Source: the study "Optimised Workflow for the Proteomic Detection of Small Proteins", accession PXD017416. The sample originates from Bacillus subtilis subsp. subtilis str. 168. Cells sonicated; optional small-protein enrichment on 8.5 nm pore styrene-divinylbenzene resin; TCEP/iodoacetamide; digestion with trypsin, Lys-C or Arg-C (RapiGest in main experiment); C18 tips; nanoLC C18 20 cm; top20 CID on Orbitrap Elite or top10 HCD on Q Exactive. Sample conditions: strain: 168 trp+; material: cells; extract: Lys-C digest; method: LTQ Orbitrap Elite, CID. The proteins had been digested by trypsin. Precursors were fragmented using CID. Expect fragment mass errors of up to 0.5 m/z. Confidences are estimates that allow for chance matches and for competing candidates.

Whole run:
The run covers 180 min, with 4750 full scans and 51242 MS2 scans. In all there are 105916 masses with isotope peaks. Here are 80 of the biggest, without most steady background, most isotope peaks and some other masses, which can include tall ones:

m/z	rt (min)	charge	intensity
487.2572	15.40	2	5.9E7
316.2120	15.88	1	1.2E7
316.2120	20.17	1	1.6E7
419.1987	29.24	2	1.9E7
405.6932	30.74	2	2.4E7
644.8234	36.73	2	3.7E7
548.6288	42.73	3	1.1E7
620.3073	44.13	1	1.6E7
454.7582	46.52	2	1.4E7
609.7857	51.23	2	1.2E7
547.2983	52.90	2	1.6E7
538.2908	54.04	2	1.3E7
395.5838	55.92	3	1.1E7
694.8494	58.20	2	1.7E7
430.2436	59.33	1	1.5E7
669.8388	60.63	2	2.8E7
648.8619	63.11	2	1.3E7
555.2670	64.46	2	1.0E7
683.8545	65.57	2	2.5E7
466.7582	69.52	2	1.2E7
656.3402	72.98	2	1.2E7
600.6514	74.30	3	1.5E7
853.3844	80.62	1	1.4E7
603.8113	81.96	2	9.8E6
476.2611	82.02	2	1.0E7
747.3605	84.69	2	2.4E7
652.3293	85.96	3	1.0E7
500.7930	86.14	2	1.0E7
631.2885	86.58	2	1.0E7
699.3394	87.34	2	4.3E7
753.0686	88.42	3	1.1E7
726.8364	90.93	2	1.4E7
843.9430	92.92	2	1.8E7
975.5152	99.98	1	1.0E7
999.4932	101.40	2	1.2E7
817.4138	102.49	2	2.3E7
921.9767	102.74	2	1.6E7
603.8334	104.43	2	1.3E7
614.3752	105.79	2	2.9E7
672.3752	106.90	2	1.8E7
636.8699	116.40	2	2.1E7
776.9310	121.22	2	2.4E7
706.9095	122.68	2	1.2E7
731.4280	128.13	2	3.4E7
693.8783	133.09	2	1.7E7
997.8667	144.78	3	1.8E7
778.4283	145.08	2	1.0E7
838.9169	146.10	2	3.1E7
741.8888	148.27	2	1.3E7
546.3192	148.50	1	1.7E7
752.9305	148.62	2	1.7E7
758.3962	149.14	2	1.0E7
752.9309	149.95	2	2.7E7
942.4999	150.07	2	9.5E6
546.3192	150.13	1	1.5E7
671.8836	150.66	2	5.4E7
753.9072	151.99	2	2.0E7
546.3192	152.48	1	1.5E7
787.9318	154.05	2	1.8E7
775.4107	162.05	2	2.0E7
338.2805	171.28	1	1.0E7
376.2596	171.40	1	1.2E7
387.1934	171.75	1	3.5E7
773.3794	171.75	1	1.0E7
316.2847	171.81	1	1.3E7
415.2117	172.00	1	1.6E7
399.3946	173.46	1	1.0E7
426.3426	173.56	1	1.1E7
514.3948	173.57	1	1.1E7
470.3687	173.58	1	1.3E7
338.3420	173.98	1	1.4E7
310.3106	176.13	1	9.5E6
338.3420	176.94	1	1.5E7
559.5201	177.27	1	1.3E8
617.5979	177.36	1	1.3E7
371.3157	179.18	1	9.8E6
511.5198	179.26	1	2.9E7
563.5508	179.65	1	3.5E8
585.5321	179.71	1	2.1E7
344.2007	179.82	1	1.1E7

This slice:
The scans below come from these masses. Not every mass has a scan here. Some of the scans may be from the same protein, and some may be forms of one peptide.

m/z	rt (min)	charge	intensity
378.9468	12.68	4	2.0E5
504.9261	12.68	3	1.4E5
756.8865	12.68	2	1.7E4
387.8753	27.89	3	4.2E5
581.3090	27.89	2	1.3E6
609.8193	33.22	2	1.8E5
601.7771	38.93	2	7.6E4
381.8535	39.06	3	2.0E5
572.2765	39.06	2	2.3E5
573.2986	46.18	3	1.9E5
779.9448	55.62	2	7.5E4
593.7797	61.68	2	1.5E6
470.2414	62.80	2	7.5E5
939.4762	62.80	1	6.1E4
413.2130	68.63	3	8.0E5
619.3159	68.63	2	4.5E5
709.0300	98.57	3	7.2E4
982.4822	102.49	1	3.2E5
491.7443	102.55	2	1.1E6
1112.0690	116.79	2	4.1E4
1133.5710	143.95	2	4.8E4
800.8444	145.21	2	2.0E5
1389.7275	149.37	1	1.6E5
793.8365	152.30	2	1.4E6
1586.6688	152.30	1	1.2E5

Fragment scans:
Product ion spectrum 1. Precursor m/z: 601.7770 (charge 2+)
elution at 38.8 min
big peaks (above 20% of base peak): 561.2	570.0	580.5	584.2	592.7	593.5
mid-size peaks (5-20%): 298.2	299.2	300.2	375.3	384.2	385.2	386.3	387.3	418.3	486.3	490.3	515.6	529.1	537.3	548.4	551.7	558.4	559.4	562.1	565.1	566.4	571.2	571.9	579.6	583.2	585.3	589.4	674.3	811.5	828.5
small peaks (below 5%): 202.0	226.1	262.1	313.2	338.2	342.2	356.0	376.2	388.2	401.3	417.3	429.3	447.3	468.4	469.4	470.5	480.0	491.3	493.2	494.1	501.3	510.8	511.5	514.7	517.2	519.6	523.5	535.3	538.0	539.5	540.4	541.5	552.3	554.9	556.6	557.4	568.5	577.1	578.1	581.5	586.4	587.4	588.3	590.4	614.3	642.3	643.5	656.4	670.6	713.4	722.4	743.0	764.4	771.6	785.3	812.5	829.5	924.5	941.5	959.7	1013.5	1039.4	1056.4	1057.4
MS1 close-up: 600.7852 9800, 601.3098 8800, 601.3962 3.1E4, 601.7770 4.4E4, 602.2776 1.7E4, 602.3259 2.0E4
Top hit: (+43.01)-GGSM(+15.99)HIADLDK, 0.85
Protein: Acetoin:2,6-dichlorophenolindophenol oxidoreductase subunit alpha (acoA, O31404)
Peak labels:
- y_2, 262.1
- y_3, 375.3
- y_3 iso1, 376.2
- y_4, 490.3
- b_5, 529.1
- y_5, 561.2
- y_5 iso1, 562.1
- precursor-H2O^2, 592.7
- b_6, 642.3
- b_6 iso1, 643.5
- y_6-H2O, 656.4
- y_6, 674.3
- b_7, 713.4
- y_7, 811.5
- y_7 iso1, 812.5
- b_8, 828.5
- b_8 iso1, 829.5
- b_10, 1056.4
- b_10 iso1, 1057.4

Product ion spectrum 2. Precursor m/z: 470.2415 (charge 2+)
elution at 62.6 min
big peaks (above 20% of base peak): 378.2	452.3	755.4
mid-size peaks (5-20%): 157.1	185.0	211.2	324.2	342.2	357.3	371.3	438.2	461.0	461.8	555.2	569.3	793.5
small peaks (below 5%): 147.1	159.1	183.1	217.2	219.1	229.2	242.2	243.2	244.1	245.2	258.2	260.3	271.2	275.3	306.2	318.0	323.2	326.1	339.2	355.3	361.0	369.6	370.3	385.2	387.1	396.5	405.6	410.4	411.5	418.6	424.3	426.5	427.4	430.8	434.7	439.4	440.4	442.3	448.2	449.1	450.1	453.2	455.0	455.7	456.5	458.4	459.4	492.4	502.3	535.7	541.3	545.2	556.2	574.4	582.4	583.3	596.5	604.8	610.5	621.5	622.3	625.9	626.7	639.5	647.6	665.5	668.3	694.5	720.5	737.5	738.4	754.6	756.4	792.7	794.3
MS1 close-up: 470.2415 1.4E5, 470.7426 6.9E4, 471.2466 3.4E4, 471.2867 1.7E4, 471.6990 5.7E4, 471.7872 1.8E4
Top hit: ALWMYQK, 0.99
Protein: Acetoin:2,6-dichlorophenolindophenol oxidoreductase subunit alpha (acoA, O31404)
Peak labels:
- y_1, 147.1
- a_2, 157.1
- Imm-W, 159.1
- b_2, 185.0
- b_3, 371.3
- y_5^2, 378.2
- y_3, 438.2
- y_3 iso1, 439.4
- b_4, 502.3
- y_4, 569.3
- b_5, 665.5
- y_5-NH3, 738.4
- y_5, 755.4
- y_5 iso1, 756.4
- b_6, 793.5
- b_6 iso1, 794.3

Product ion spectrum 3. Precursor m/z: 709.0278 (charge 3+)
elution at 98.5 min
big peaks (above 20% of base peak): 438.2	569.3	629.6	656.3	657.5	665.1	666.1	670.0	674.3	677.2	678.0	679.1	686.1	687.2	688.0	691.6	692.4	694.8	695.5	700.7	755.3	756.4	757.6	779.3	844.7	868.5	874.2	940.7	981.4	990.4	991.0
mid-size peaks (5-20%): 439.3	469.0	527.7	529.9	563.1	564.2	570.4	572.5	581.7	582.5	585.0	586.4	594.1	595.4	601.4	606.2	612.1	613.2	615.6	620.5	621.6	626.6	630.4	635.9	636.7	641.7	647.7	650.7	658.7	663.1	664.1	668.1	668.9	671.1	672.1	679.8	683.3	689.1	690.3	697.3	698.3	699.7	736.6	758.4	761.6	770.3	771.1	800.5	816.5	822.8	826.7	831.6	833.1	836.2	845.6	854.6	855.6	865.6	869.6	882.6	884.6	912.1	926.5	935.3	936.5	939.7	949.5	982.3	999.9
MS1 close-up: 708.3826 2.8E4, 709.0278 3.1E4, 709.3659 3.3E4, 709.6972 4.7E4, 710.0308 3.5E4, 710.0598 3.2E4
Top hit: no peptide assigned

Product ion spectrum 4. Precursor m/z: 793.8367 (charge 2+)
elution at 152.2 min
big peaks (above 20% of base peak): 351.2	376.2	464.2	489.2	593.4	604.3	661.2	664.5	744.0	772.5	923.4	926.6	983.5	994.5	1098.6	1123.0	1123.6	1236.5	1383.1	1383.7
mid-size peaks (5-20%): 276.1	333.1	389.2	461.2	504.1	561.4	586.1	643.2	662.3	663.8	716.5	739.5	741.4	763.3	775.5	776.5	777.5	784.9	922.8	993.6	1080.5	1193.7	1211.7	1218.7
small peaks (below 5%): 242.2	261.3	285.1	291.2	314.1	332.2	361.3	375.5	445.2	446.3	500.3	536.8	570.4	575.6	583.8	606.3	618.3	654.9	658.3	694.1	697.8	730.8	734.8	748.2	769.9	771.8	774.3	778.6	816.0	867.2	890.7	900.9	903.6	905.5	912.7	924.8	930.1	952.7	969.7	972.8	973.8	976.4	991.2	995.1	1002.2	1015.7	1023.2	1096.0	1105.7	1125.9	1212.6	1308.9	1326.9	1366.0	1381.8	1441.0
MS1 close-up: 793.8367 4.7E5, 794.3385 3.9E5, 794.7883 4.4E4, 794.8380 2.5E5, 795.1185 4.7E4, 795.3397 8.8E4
Top hit: (+43.01)-GC(+57.02)DLDGMMAEIFGK, 0.90
Protein: Acetoin:2,6-dichlorophenolindophenol oxidoreductase subunit alpha (acoA, O31404)
Peak labels:
- b_2, 261.3
- y_3, 351.2
- b_3, 376.2
- y_4-H2O, 446.3
- a_4, 461.2
- y_4, 464.2
- b_4, 489.2
- y_5, 593.4
- b_5, 604.3
- b_6-H2O, 643.2
- b_6, 661.2
- b_6 iso1, 662.3
- y_12^2, 663.8
- y_6, 664.5
- y_13^2, 744.0
- b_7-H2O, 774.3
- precursor-H2O^2, 784.9
- b_8-H2O, 905.5
- b_8, 923.4
- y_8, 926.6
- b_9-H2O, 976.4
- y_9, 983.5
- b_9, 994.5
- y_10-H2O, 1080.5
- y_10, 1098.6
- b_10, 1123.6
- y_11-H2O, 1193.7
- y_11, 1211.7
- y_11 iso1, 1212.6
- b_11, 1236.5
- b_12, 1383.7

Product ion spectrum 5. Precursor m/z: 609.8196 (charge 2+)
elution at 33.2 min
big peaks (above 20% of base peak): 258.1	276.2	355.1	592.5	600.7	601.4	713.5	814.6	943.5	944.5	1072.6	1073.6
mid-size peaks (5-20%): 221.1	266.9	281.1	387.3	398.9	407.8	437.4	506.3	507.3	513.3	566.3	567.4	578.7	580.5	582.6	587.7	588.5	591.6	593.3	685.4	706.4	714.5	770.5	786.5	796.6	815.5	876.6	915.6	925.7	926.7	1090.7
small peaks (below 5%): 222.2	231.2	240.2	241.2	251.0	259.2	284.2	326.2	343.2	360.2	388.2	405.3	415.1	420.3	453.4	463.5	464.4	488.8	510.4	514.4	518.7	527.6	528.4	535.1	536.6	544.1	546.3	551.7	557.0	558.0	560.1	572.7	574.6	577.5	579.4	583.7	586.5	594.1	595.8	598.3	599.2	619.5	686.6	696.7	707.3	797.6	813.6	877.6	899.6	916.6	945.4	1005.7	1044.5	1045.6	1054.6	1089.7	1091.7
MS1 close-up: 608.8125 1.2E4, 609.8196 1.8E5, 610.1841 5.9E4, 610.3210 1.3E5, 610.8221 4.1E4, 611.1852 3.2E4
Top hit: (+57.02)-REGLSLTEEK, 0.60; RE(+57.02)GLSLTEEK, 0.10
Protein: Acetoin:2,6-dichlorophenolindophenol oxidoreductase subunit alpha (acoA, O31404), if the peptide is right
Peak labels (best match):
- y_2, 276.2
- b_2-NH3, 326.2
- b_2, 343.2
- y_3-H2O, 387.3
- y_3, 405.3
- y_4, 506.3
- y_4 iso1, 507.3
- b_4, 513.3
- b_4 iso1, 514.4
- precursor-H2O^2, 600.7
- y_5, 619.5
- y_6, 706.4
- y_6 iso1, 707.3
- b_6, 713.5
- b_6 iso1, 714.5
- a_7, 786.5
- b_7-H2O, 796.6
- b_7-H2O iso1, 797.6
- b_7, 814.6
- b_7 iso1, 815.5
- b_8, 943.5
- b_8 iso1, 944.5
- b_9-H2O, 1054.6
- b_9, 1072.6
- b_9 iso1, 1073.6

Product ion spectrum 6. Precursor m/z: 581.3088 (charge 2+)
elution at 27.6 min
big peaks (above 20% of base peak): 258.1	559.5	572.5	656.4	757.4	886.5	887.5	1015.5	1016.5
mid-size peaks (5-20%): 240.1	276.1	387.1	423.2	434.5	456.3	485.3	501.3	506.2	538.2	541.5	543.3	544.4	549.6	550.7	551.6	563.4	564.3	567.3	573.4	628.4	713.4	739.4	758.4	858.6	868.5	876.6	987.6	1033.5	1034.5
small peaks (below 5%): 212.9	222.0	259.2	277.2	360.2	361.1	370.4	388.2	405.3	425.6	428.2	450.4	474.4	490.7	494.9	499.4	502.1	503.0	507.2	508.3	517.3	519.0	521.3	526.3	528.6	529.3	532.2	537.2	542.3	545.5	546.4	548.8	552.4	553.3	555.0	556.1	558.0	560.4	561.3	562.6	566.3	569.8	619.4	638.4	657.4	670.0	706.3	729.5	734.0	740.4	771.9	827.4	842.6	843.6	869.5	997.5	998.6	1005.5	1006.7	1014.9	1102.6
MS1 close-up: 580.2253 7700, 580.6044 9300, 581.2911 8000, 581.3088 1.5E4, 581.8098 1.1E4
Top hit: REGLSLTEEK, 0.99
Protein: Acetoin:2,6-dichlorophenolindophenol oxidoreductase subunit alpha (acoA, O31404)
Peak labels:
- a_2 or y_2-H2O, 258.1
- y_2, 276.1
- y_3-H2O, 387.1
- y_3, 405.3
- b_4, 456.3
- y_4, 506.2
- y_4 iso1, 507.2
- b_5-NH3, 526.3
- b_5, 543.3
- precursor-H2O^2, 572.5
- y_5, 619.4
- a_6, 628.4
- b_6-H2O, 638.4
- b_6, 656.4
- b_6 iso1, 657.4
- y_6, 706.3
- b_7-H2O, 739.4
- b_7, 757.4
- b_7 iso1, 758.4
- b_8-H2O, 868.5
- b_8, 886.5
- b_8 iso1, 887.5
- b_9-H2O, 997.5
- b_9-H2O iso1, 998.6
- y_9, 1005.5
- b_9, 1015.5
- b_9 iso1, 1016.5

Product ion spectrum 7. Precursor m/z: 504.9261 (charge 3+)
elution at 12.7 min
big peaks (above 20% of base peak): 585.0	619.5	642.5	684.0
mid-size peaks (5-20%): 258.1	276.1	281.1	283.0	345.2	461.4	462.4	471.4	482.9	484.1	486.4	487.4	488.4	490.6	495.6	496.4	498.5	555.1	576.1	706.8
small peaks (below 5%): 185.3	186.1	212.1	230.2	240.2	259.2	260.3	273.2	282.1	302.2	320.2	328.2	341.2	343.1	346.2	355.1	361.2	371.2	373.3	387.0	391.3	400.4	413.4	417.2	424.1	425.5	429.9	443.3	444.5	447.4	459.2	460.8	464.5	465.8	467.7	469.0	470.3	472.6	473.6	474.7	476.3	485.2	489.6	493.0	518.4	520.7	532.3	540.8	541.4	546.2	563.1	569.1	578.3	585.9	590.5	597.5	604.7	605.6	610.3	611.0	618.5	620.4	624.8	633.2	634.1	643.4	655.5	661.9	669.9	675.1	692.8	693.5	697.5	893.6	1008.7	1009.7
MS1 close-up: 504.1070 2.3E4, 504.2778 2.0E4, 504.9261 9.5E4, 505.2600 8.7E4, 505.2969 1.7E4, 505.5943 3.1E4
Top hit: TKDERVEHLEEK, 0.99
Protein: Acetoin:2,6-dichlorophenolindophenol oxidoreductase subunit alpha (acoA, O31404)
Peak labels:
- b_2, 230.2
- y_2-H2O, 258.1
- y_2, 276.1
- b_3, 345.2
- b_7^2, 429.9
- y_11^3, 471.4
- b_8^2, 498.5
- y_4, 518.4
- y_9^2, 585.0
- b_10^2, 619.5
- y_10^2, 642.5
- b_11^2, 684.0

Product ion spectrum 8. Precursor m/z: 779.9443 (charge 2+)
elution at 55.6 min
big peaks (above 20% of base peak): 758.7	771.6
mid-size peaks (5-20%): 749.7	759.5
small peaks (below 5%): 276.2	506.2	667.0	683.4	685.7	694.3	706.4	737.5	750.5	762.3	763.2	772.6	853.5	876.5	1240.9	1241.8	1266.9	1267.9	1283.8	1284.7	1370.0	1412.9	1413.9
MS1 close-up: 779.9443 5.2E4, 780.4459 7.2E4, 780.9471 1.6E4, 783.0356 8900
Top hit: (+43.01)-LLKREGLSLTEEK, 0.40; LLK(+43.01)REGLSLTEEK, 0.35
Protein: Acetoin:2,6-dichlorophenolindophenol oxidoreductase subunit alpha (acoA, O31404), if the peptide is right
Peak labels (best match):
- y_2, 276.2
- y_4, 506.2
- y_6, 706.4
- b_7, 853.5
- b_11, 1283.8
- b_11 iso1, 1284.7

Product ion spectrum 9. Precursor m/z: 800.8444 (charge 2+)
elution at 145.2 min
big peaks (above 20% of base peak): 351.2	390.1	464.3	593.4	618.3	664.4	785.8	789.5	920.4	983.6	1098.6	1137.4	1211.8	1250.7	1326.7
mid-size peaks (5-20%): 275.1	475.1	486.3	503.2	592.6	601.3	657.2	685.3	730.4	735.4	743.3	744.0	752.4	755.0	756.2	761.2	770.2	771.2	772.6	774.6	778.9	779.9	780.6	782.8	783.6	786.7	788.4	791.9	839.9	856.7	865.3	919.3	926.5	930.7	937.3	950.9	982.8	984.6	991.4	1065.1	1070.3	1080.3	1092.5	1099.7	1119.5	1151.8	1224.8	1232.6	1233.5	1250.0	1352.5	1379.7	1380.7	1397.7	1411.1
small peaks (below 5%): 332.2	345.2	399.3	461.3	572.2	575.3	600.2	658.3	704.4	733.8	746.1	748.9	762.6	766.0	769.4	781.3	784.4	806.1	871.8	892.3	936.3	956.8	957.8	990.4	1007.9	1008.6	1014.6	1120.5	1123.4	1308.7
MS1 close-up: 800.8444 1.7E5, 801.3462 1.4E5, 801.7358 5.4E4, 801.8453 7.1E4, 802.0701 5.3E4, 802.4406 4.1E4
Against scan 4, the neutral mass is about 14.02 Da heavier. The peaks in common include scan 4's y_3, y_4, y_5, y_6, y_8, y_9, y_10 and y_11. Moved by the same mass: scan 4's b_2 to 275.1, b_3 to 390.1, b_4 to 503.2, b_5 to 618.3, b_8 to 937.3.
Top hit: (+57.02)-GC(+57.02)DLDGMMAEIFGK, 0.60
Protein: Acetoin:2,6-dichlorophenolindophenol oxidoreductase subunit alpha (acoA, O31404), if the peptide is right
Peak labels:
- b_2, 275.1
- y_3, 351.2
- b_3, 390.1
- y_4, 464.3
- b_4, 503.2
- y_5-H2O, 575.3
- y_5, 593.4
- b_5-H2O, 600.2
- b_5, 618.3
- b_6-H2O, 657.2
- b_6-H2O iso1, 658.3
- y_6, 664.4
- b_7-H2O, 788.4
- precursor-H2O^2, 791.9
- b_8-H2O, 919.3
- y_8, 926.5
- b_8, 937.3
- y_9, 983.6
- y_9 iso1, 984.6
- b_9-H2O, 990.4
- b_9, 1008.6
- y_10, 1098.6
- y_10 iso1, 1099.7
- b_10-H2O, 1119.5
- b_10-H2O iso1, 1120.5
- b_10, 1137.4
- y_11, 1211.8
- b_11-H2O, 1232.6
- b_11, 1250.7
- y_12-H2O, 1308.7
- y_12, 1326.7
- b_12-H2O, 1379.7
- b_12, 1397.7

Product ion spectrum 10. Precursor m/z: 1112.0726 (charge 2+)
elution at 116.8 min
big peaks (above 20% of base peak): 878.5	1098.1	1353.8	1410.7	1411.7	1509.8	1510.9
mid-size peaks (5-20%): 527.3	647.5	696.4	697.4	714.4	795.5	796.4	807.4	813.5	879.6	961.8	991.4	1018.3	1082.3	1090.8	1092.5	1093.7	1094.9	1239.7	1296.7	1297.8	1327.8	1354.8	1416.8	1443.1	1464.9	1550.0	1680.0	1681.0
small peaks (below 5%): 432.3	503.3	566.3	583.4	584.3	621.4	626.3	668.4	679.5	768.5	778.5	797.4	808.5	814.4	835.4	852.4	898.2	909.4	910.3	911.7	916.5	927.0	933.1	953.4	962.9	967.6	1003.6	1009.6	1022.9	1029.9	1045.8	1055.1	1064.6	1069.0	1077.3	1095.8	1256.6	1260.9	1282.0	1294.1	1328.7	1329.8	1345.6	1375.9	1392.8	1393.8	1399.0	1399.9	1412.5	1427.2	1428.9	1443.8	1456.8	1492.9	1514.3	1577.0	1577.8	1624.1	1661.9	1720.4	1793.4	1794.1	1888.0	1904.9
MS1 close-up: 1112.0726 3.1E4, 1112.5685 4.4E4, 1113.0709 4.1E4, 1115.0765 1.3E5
Top hit: GMLGANGIVGGGFTLAC(+57.02)GSALTAK, 0.90
Protein: Acetoin:2,6-dichlorophenolindophenol oxidoreductase subunit alpha (acoA, O31404)
Peak labels:
- y_4, 432.3
- y_5, 503.3
- b_6-NH3, 527.3
- b_7-H2O, 583.4
- y_7, 647.5
- b_8-H2O, 696.4
- b_8-NH3, 697.4
- b_8, 714.4
- b_9-H2O, 795.5
- b_9-NH3, 796.4
- b_9-NH3 iso1, 797.4
- y_8, 807.4
- y_8 iso1, 808.5
- b_9, 813.5
- b_9 iso1, 814.4
- b_10-H2O, 852.4
- y_9, 878.5
- y_9 iso1, 879.6
- b_11-H2O, 909.4
- y_20^2, 933.1
- b_12-NH3, 967.6
- y_10, 991.4
- y_22^2, 1018.3
- y_11, 1092.5
- y_12, 1239.7
- y_13, 1296.7
- y_13 iso1, 1297.8
- b_15-H2O, 1327.8
- b_15, 1345.6
- y_14, 1353.8
- y_14 iso1, 1354.8
- y_15-H2O, 1392.8
- b_16-NH3, 1399.9
- y_15, 1410.7
- y_15 iso1, 1411.7
- b_16, 1416.8
- y_16, 1509.8
- y_16 iso1, 1510.9
- b_17, 1577.0
- b_17 iso1, 1577.8
- y_18-H2O, 1661.9
- y_18, 1680.0
- y_18 iso1, 1681.0
- y_19, 1794.1
- b_21-NH3, 1888.0

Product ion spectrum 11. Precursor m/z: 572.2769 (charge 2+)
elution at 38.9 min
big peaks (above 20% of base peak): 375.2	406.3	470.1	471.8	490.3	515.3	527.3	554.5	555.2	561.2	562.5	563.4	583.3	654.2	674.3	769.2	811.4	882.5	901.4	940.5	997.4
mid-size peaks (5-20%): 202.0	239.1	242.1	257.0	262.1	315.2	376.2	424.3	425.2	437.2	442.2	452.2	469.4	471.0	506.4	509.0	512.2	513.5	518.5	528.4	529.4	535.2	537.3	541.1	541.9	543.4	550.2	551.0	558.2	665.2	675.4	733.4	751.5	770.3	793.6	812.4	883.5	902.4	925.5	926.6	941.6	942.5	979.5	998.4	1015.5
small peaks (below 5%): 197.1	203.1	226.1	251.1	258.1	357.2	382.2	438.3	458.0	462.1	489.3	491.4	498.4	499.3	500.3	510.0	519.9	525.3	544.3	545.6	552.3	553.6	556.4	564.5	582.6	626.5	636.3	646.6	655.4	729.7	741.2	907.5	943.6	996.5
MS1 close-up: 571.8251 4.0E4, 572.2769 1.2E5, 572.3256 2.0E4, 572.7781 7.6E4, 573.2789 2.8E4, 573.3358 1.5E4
Relative to scan 1, this peptide measures about 59.00 Da lighter. The peaks in common include that scan's y_2, y_3, y_4, y_5, y_6 and y_7. Shifted by that mass: scan 1's b_5 to 470.1, b_6 to 583.3, b_7 to 654.2, b_8 to 769.2, b_10 to 997.4.
Top hit: GGSMHIADLDK, 0.99
Protein: Acetoin:2,6-dichlorophenolindophenol oxidoreductase subunit alpha (acoA, O31404)
Peak labels:
- b_3, 202.0
- y_2, 262.1
- b_4-H2O, 315.2
- y_3-H2O, 357.2
- y_3, 375.2
- y_3 iso1, 376.2
- y_7^2, 406.3
- a_5 or b_9^2, 442.2
- b_5-H2O, 452.2
- b_5, 470.1
- b_5 iso1, 471.0
- y_8^2, 471.8
- y_4, 490.3
- y_4 iso1, 491.4
- y_9-H2O^2, 506.4
- y_9^2, 515.3
- y_5, 561.2
- precursor-H2O^2, 563.4
- b_6, 583.3
- b_7-H2O, 636.3
- b_7, 654.2
- b_7 iso1, 655.4
- y_6, 674.3
- y_6 iso1, 675.4
- b_8, 769.2
- b_8 iso1, 770.3
- y_7, 811.4
- y_7 iso1, 812.4
- b_9, 882.5
- b_9 iso1, 883.5
- b_10, 997.4
- b_10 iso1, 998.4

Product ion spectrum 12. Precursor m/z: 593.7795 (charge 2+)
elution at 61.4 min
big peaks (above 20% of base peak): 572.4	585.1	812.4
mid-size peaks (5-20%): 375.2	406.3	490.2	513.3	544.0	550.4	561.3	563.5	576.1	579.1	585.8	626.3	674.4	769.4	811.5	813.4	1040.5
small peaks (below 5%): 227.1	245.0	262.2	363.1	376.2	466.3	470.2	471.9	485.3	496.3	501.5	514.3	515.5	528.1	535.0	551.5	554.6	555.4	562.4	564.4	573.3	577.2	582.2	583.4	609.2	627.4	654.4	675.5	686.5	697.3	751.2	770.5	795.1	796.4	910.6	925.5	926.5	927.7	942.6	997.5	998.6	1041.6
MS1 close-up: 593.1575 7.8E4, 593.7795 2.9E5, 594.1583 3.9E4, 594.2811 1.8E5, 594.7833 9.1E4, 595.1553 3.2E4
Relative to scan 1, this peptide measures about 16.00 Da lighter. Recurring here: that scan's y_2, y_3, y_4, y_5, y_6 and y_7. Shifted by that mass: scan 1's b_5 to 513.3, b_6 to 626.3, b_7 to 697.3, b_8 to 812.4, b_10 to 1040.5.
Top hit: (+43.01)-GGSMHIADLDK, 0.80
Protein: Acetoin:2,6-dichlorophenolindophenol oxidoreductase subunit alpha (acoA, O31404), if the peptide is right
Peak labels:
- b_3-H2O, 227.1
- b_3, 245.0
- y_2, 262.2
- y_3, 375.2
- y_7^2, 406.3
- y_8^2, 471.9
- a_5, 485.3
- y_4, 490.2
- b_5, 513.3
- b_5 iso1, 514.3
- y_9^2, 515.5
- y_10^2, 544.0
- y_5, 561.3
- y_5 iso1, 562.4
- precursor-H2O^2, 585.1
- b_6, 626.3
- b_6 iso1, 627.4
- y_6, 674.4
- y_6 iso1, 675.5
- b_7, 697.3
- y_7, 811.5
- b_8, 812.4
- b_8 iso1, 813.4
- y_8, 942.6
- b_10, 1040.5
- b_10 iso1, 1041.6

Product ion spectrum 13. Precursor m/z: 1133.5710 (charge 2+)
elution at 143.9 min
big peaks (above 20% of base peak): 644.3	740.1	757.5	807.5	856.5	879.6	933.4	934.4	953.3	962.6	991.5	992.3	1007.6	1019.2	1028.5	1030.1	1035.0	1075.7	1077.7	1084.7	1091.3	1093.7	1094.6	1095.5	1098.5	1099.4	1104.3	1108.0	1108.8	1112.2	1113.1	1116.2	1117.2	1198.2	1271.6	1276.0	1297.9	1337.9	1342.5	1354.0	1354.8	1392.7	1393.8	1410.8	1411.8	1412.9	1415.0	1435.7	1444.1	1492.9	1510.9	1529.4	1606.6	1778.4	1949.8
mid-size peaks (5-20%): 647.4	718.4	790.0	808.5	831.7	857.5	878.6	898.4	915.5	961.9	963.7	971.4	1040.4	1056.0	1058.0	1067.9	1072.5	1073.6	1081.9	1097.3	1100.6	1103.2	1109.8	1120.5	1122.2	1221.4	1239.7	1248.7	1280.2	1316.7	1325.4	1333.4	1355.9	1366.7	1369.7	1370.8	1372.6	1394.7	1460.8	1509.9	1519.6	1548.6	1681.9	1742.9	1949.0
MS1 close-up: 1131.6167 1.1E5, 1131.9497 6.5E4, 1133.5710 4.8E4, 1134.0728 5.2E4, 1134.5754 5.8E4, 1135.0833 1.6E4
Top hit: (+43.01)-GMLGANGIVGGGFTLAC(+57.02)GSALTAK, 0.40
Protein: Acetoin:2,6-dichlorophenolindophenol oxidoreductase subunit alpha (acoA, O31404), if the peptide is right
Peak labels:
- b_7, 644.3
- y_7, 647.4
- b_8, 757.5
- y_8, 807.5
- b_9, 856.5
- b_9 iso1, 857.5
- y_9, 878.6
- y_10, 991.5
- y_12, 1239.7
- y_15-H2O, 1392.7
- y_15, 1410.8
- y_16, 1509.9

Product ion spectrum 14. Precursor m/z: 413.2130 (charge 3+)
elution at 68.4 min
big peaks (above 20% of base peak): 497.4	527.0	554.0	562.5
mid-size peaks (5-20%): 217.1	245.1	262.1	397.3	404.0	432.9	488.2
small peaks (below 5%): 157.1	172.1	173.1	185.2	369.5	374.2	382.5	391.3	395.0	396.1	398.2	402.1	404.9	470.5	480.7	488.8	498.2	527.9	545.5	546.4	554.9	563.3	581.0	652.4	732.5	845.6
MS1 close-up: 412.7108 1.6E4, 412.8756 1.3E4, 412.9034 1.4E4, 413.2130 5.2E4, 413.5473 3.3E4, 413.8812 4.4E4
Top hit: MLEIRGFEDK, 0.99
Protein: Acetoin:2,6-dichlorophenolindophenol oxidoreductase subunit alpha (acoA, O31404)
Peak labels:
- a_2, 217.1
- y_2, 262.1
- y_3, 391.3
- y_7^2, 432.9
- y_8^2, 497.4
- y_9^2, 554.0

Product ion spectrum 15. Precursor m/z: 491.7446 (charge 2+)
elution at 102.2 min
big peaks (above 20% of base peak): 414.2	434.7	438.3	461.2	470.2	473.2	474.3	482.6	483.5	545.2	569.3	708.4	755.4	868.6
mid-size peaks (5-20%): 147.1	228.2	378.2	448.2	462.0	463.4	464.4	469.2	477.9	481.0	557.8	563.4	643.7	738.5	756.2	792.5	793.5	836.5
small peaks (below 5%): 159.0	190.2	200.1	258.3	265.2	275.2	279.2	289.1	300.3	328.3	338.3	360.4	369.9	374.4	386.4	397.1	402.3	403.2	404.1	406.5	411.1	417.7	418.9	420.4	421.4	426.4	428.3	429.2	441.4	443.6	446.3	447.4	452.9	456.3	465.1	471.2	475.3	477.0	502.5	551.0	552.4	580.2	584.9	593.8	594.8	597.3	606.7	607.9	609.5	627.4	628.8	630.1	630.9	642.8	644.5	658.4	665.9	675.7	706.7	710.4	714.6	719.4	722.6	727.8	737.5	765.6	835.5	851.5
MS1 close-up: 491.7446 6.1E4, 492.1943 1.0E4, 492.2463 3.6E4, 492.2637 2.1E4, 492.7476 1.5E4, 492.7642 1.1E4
Against scan 2, this peptide measures about 43.01 Da heavier. Recurring here: scan 2's y_1, y_3, y_4 and y_5. Shifted by that mass: scan 2's b_2 to 228.2, b_3 to 414.2, b_4 to 545.2, b_5 to 708.4, b_6 to 836.5.
Top hit: (+43.01)-ALWMYQK, 0.90
Protein: Acetoin:2,6-dichlorophenolindophenol oxidoreductase subunit alpha (acoA, O31404)
Peak labels:
- y_1, 147.1
- b_2, 228.2
- y_2, 275.2
- b_3, 414.2
- y_6^2, 434.7
- y_3, 438.3
- precursor-H2O^2, 482.6
- b_4, 545.2
- y_4, 569.3
- b_5, 708.4
- y_5, 755.4
- y_5 iso1, 756.2
- b_6, 836.5
- y_6, 868.6

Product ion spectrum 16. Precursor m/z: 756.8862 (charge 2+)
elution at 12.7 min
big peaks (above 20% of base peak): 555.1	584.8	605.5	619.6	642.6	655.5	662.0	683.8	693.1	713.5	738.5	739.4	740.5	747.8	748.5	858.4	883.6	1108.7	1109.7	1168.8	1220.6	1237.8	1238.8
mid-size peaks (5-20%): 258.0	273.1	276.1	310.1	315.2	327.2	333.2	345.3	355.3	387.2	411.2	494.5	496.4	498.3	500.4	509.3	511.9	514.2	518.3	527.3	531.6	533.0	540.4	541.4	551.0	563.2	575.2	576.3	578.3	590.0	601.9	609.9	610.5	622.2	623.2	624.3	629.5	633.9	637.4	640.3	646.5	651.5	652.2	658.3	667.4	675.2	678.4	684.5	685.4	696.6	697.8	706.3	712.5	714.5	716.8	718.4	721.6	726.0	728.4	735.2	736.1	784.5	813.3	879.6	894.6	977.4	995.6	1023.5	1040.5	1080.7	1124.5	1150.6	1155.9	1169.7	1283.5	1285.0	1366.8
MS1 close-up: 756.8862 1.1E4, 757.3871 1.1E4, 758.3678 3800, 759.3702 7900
The same neutral mass as scan 7, in a different charge state and at about the same time. The peaks in common include that scan's b_3, b_10^2, y_2, y_4, y_9^2 and y_10^2.
Top hit: TKDERVEHLEEK, 0.99
Protein: Acetoin:2,6-dichlorophenolindophenol oxidoreductase subunit alpha (acoA, O31404)
Peak labels:
- y_2, 276.1
- b_3-H2O, 327.2
- b_3, 345.3
- y_4-H2O, 500.4
- y_4, 518.3
- b_9^2, 555.1
- y_9^2, 584.8
- b_10^2, 619.6
- y_5-H2O, 637.4
- y_10^2, 642.6
- y_5, 655.5
- b_6-NH3, 712.5
- precursor-H2O^2, 747.8
- y_6, 784.5
- b_7, 858.4
- y_7, 883.6
- b_8, 995.6
- b_9, 1108.7
- b_9 iso1, 1109.7
- y_9-H2O, 1150.6
- y_9, 1168.8
- y_9 iso1, 1169.7
- b_10, 1237.8
- b_10 iso1, 1238.8
- y_10, 1283.5
- b_11, 1366.8

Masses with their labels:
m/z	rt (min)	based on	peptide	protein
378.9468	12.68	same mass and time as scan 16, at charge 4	TKDERVEHLEEK	acoA
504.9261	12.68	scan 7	TKDERVEHLEEK	acoA
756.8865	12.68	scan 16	TKDERVEHLEEK	acoA
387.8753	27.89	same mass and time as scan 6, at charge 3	REGLSLTEEK	acoA
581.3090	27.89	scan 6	REGLSLTEEK	acoA
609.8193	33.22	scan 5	(+57.02)-REGLSLTEEK (uncertain)	acoA, if the peptide is right
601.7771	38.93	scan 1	(+43.01)-GGSM(+15.99)HIADLDK	acoA
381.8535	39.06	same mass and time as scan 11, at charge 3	GGSMHIADLDK	acoA
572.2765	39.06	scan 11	GGSMHIADLDK	acoA
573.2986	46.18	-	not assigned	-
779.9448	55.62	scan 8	(+43.01)-LLKREGLSLTEEK (only a guess)	acoA, if the peptide is right
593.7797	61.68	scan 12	(+43.01)-GGSMHIADLDK (uncertain)	acoA, if the peptide is right
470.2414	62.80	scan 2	ALWMYQK	acoA
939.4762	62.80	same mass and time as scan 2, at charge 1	ALWMYQK	acoA
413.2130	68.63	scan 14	MLEIRGFEDK	acoA
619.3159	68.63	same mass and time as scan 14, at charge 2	MLEIRGFEDK	acoA
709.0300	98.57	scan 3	not assigned	-
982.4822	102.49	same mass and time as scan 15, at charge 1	(+43.01)-ALWMYQK	acoA
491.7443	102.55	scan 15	(+43.01)-ALWMYQK	acoA
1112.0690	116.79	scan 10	GMLGANGIVGGGFTLAC(+57.02)GSALTAK	acoA
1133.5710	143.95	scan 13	(+43.01)-GMLGANGIVGGGFTLAC(+57.02)GSALTAK (only a guess)	acoA, if the peptide is right
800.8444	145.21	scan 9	(+57.02)-GC(+57.02)DLDGMMAEIFGK (uncertain)	acoA, if the peptide is right
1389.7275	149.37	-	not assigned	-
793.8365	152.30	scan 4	(+43.01)-GC(+57.02)DLDGMMAEIFGK	acoA
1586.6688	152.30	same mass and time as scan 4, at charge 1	(+43.01)-GC(+57.02)DLDGMMAEIFGK	acoA

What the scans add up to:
- Scans 1, 2, 4, 6, 7, 10, 11, 14, 15 and 16: 7 peptides of Acetoin:2,6-dichlorophenolindophenol oxidoreductase subunit alpha (acoA, O31404). These scans cover residues 6-32, 83-96, 105-139 and 261-272 of its 333 residues. Scans 5, 8, 9, 12 and 13 may belong here too.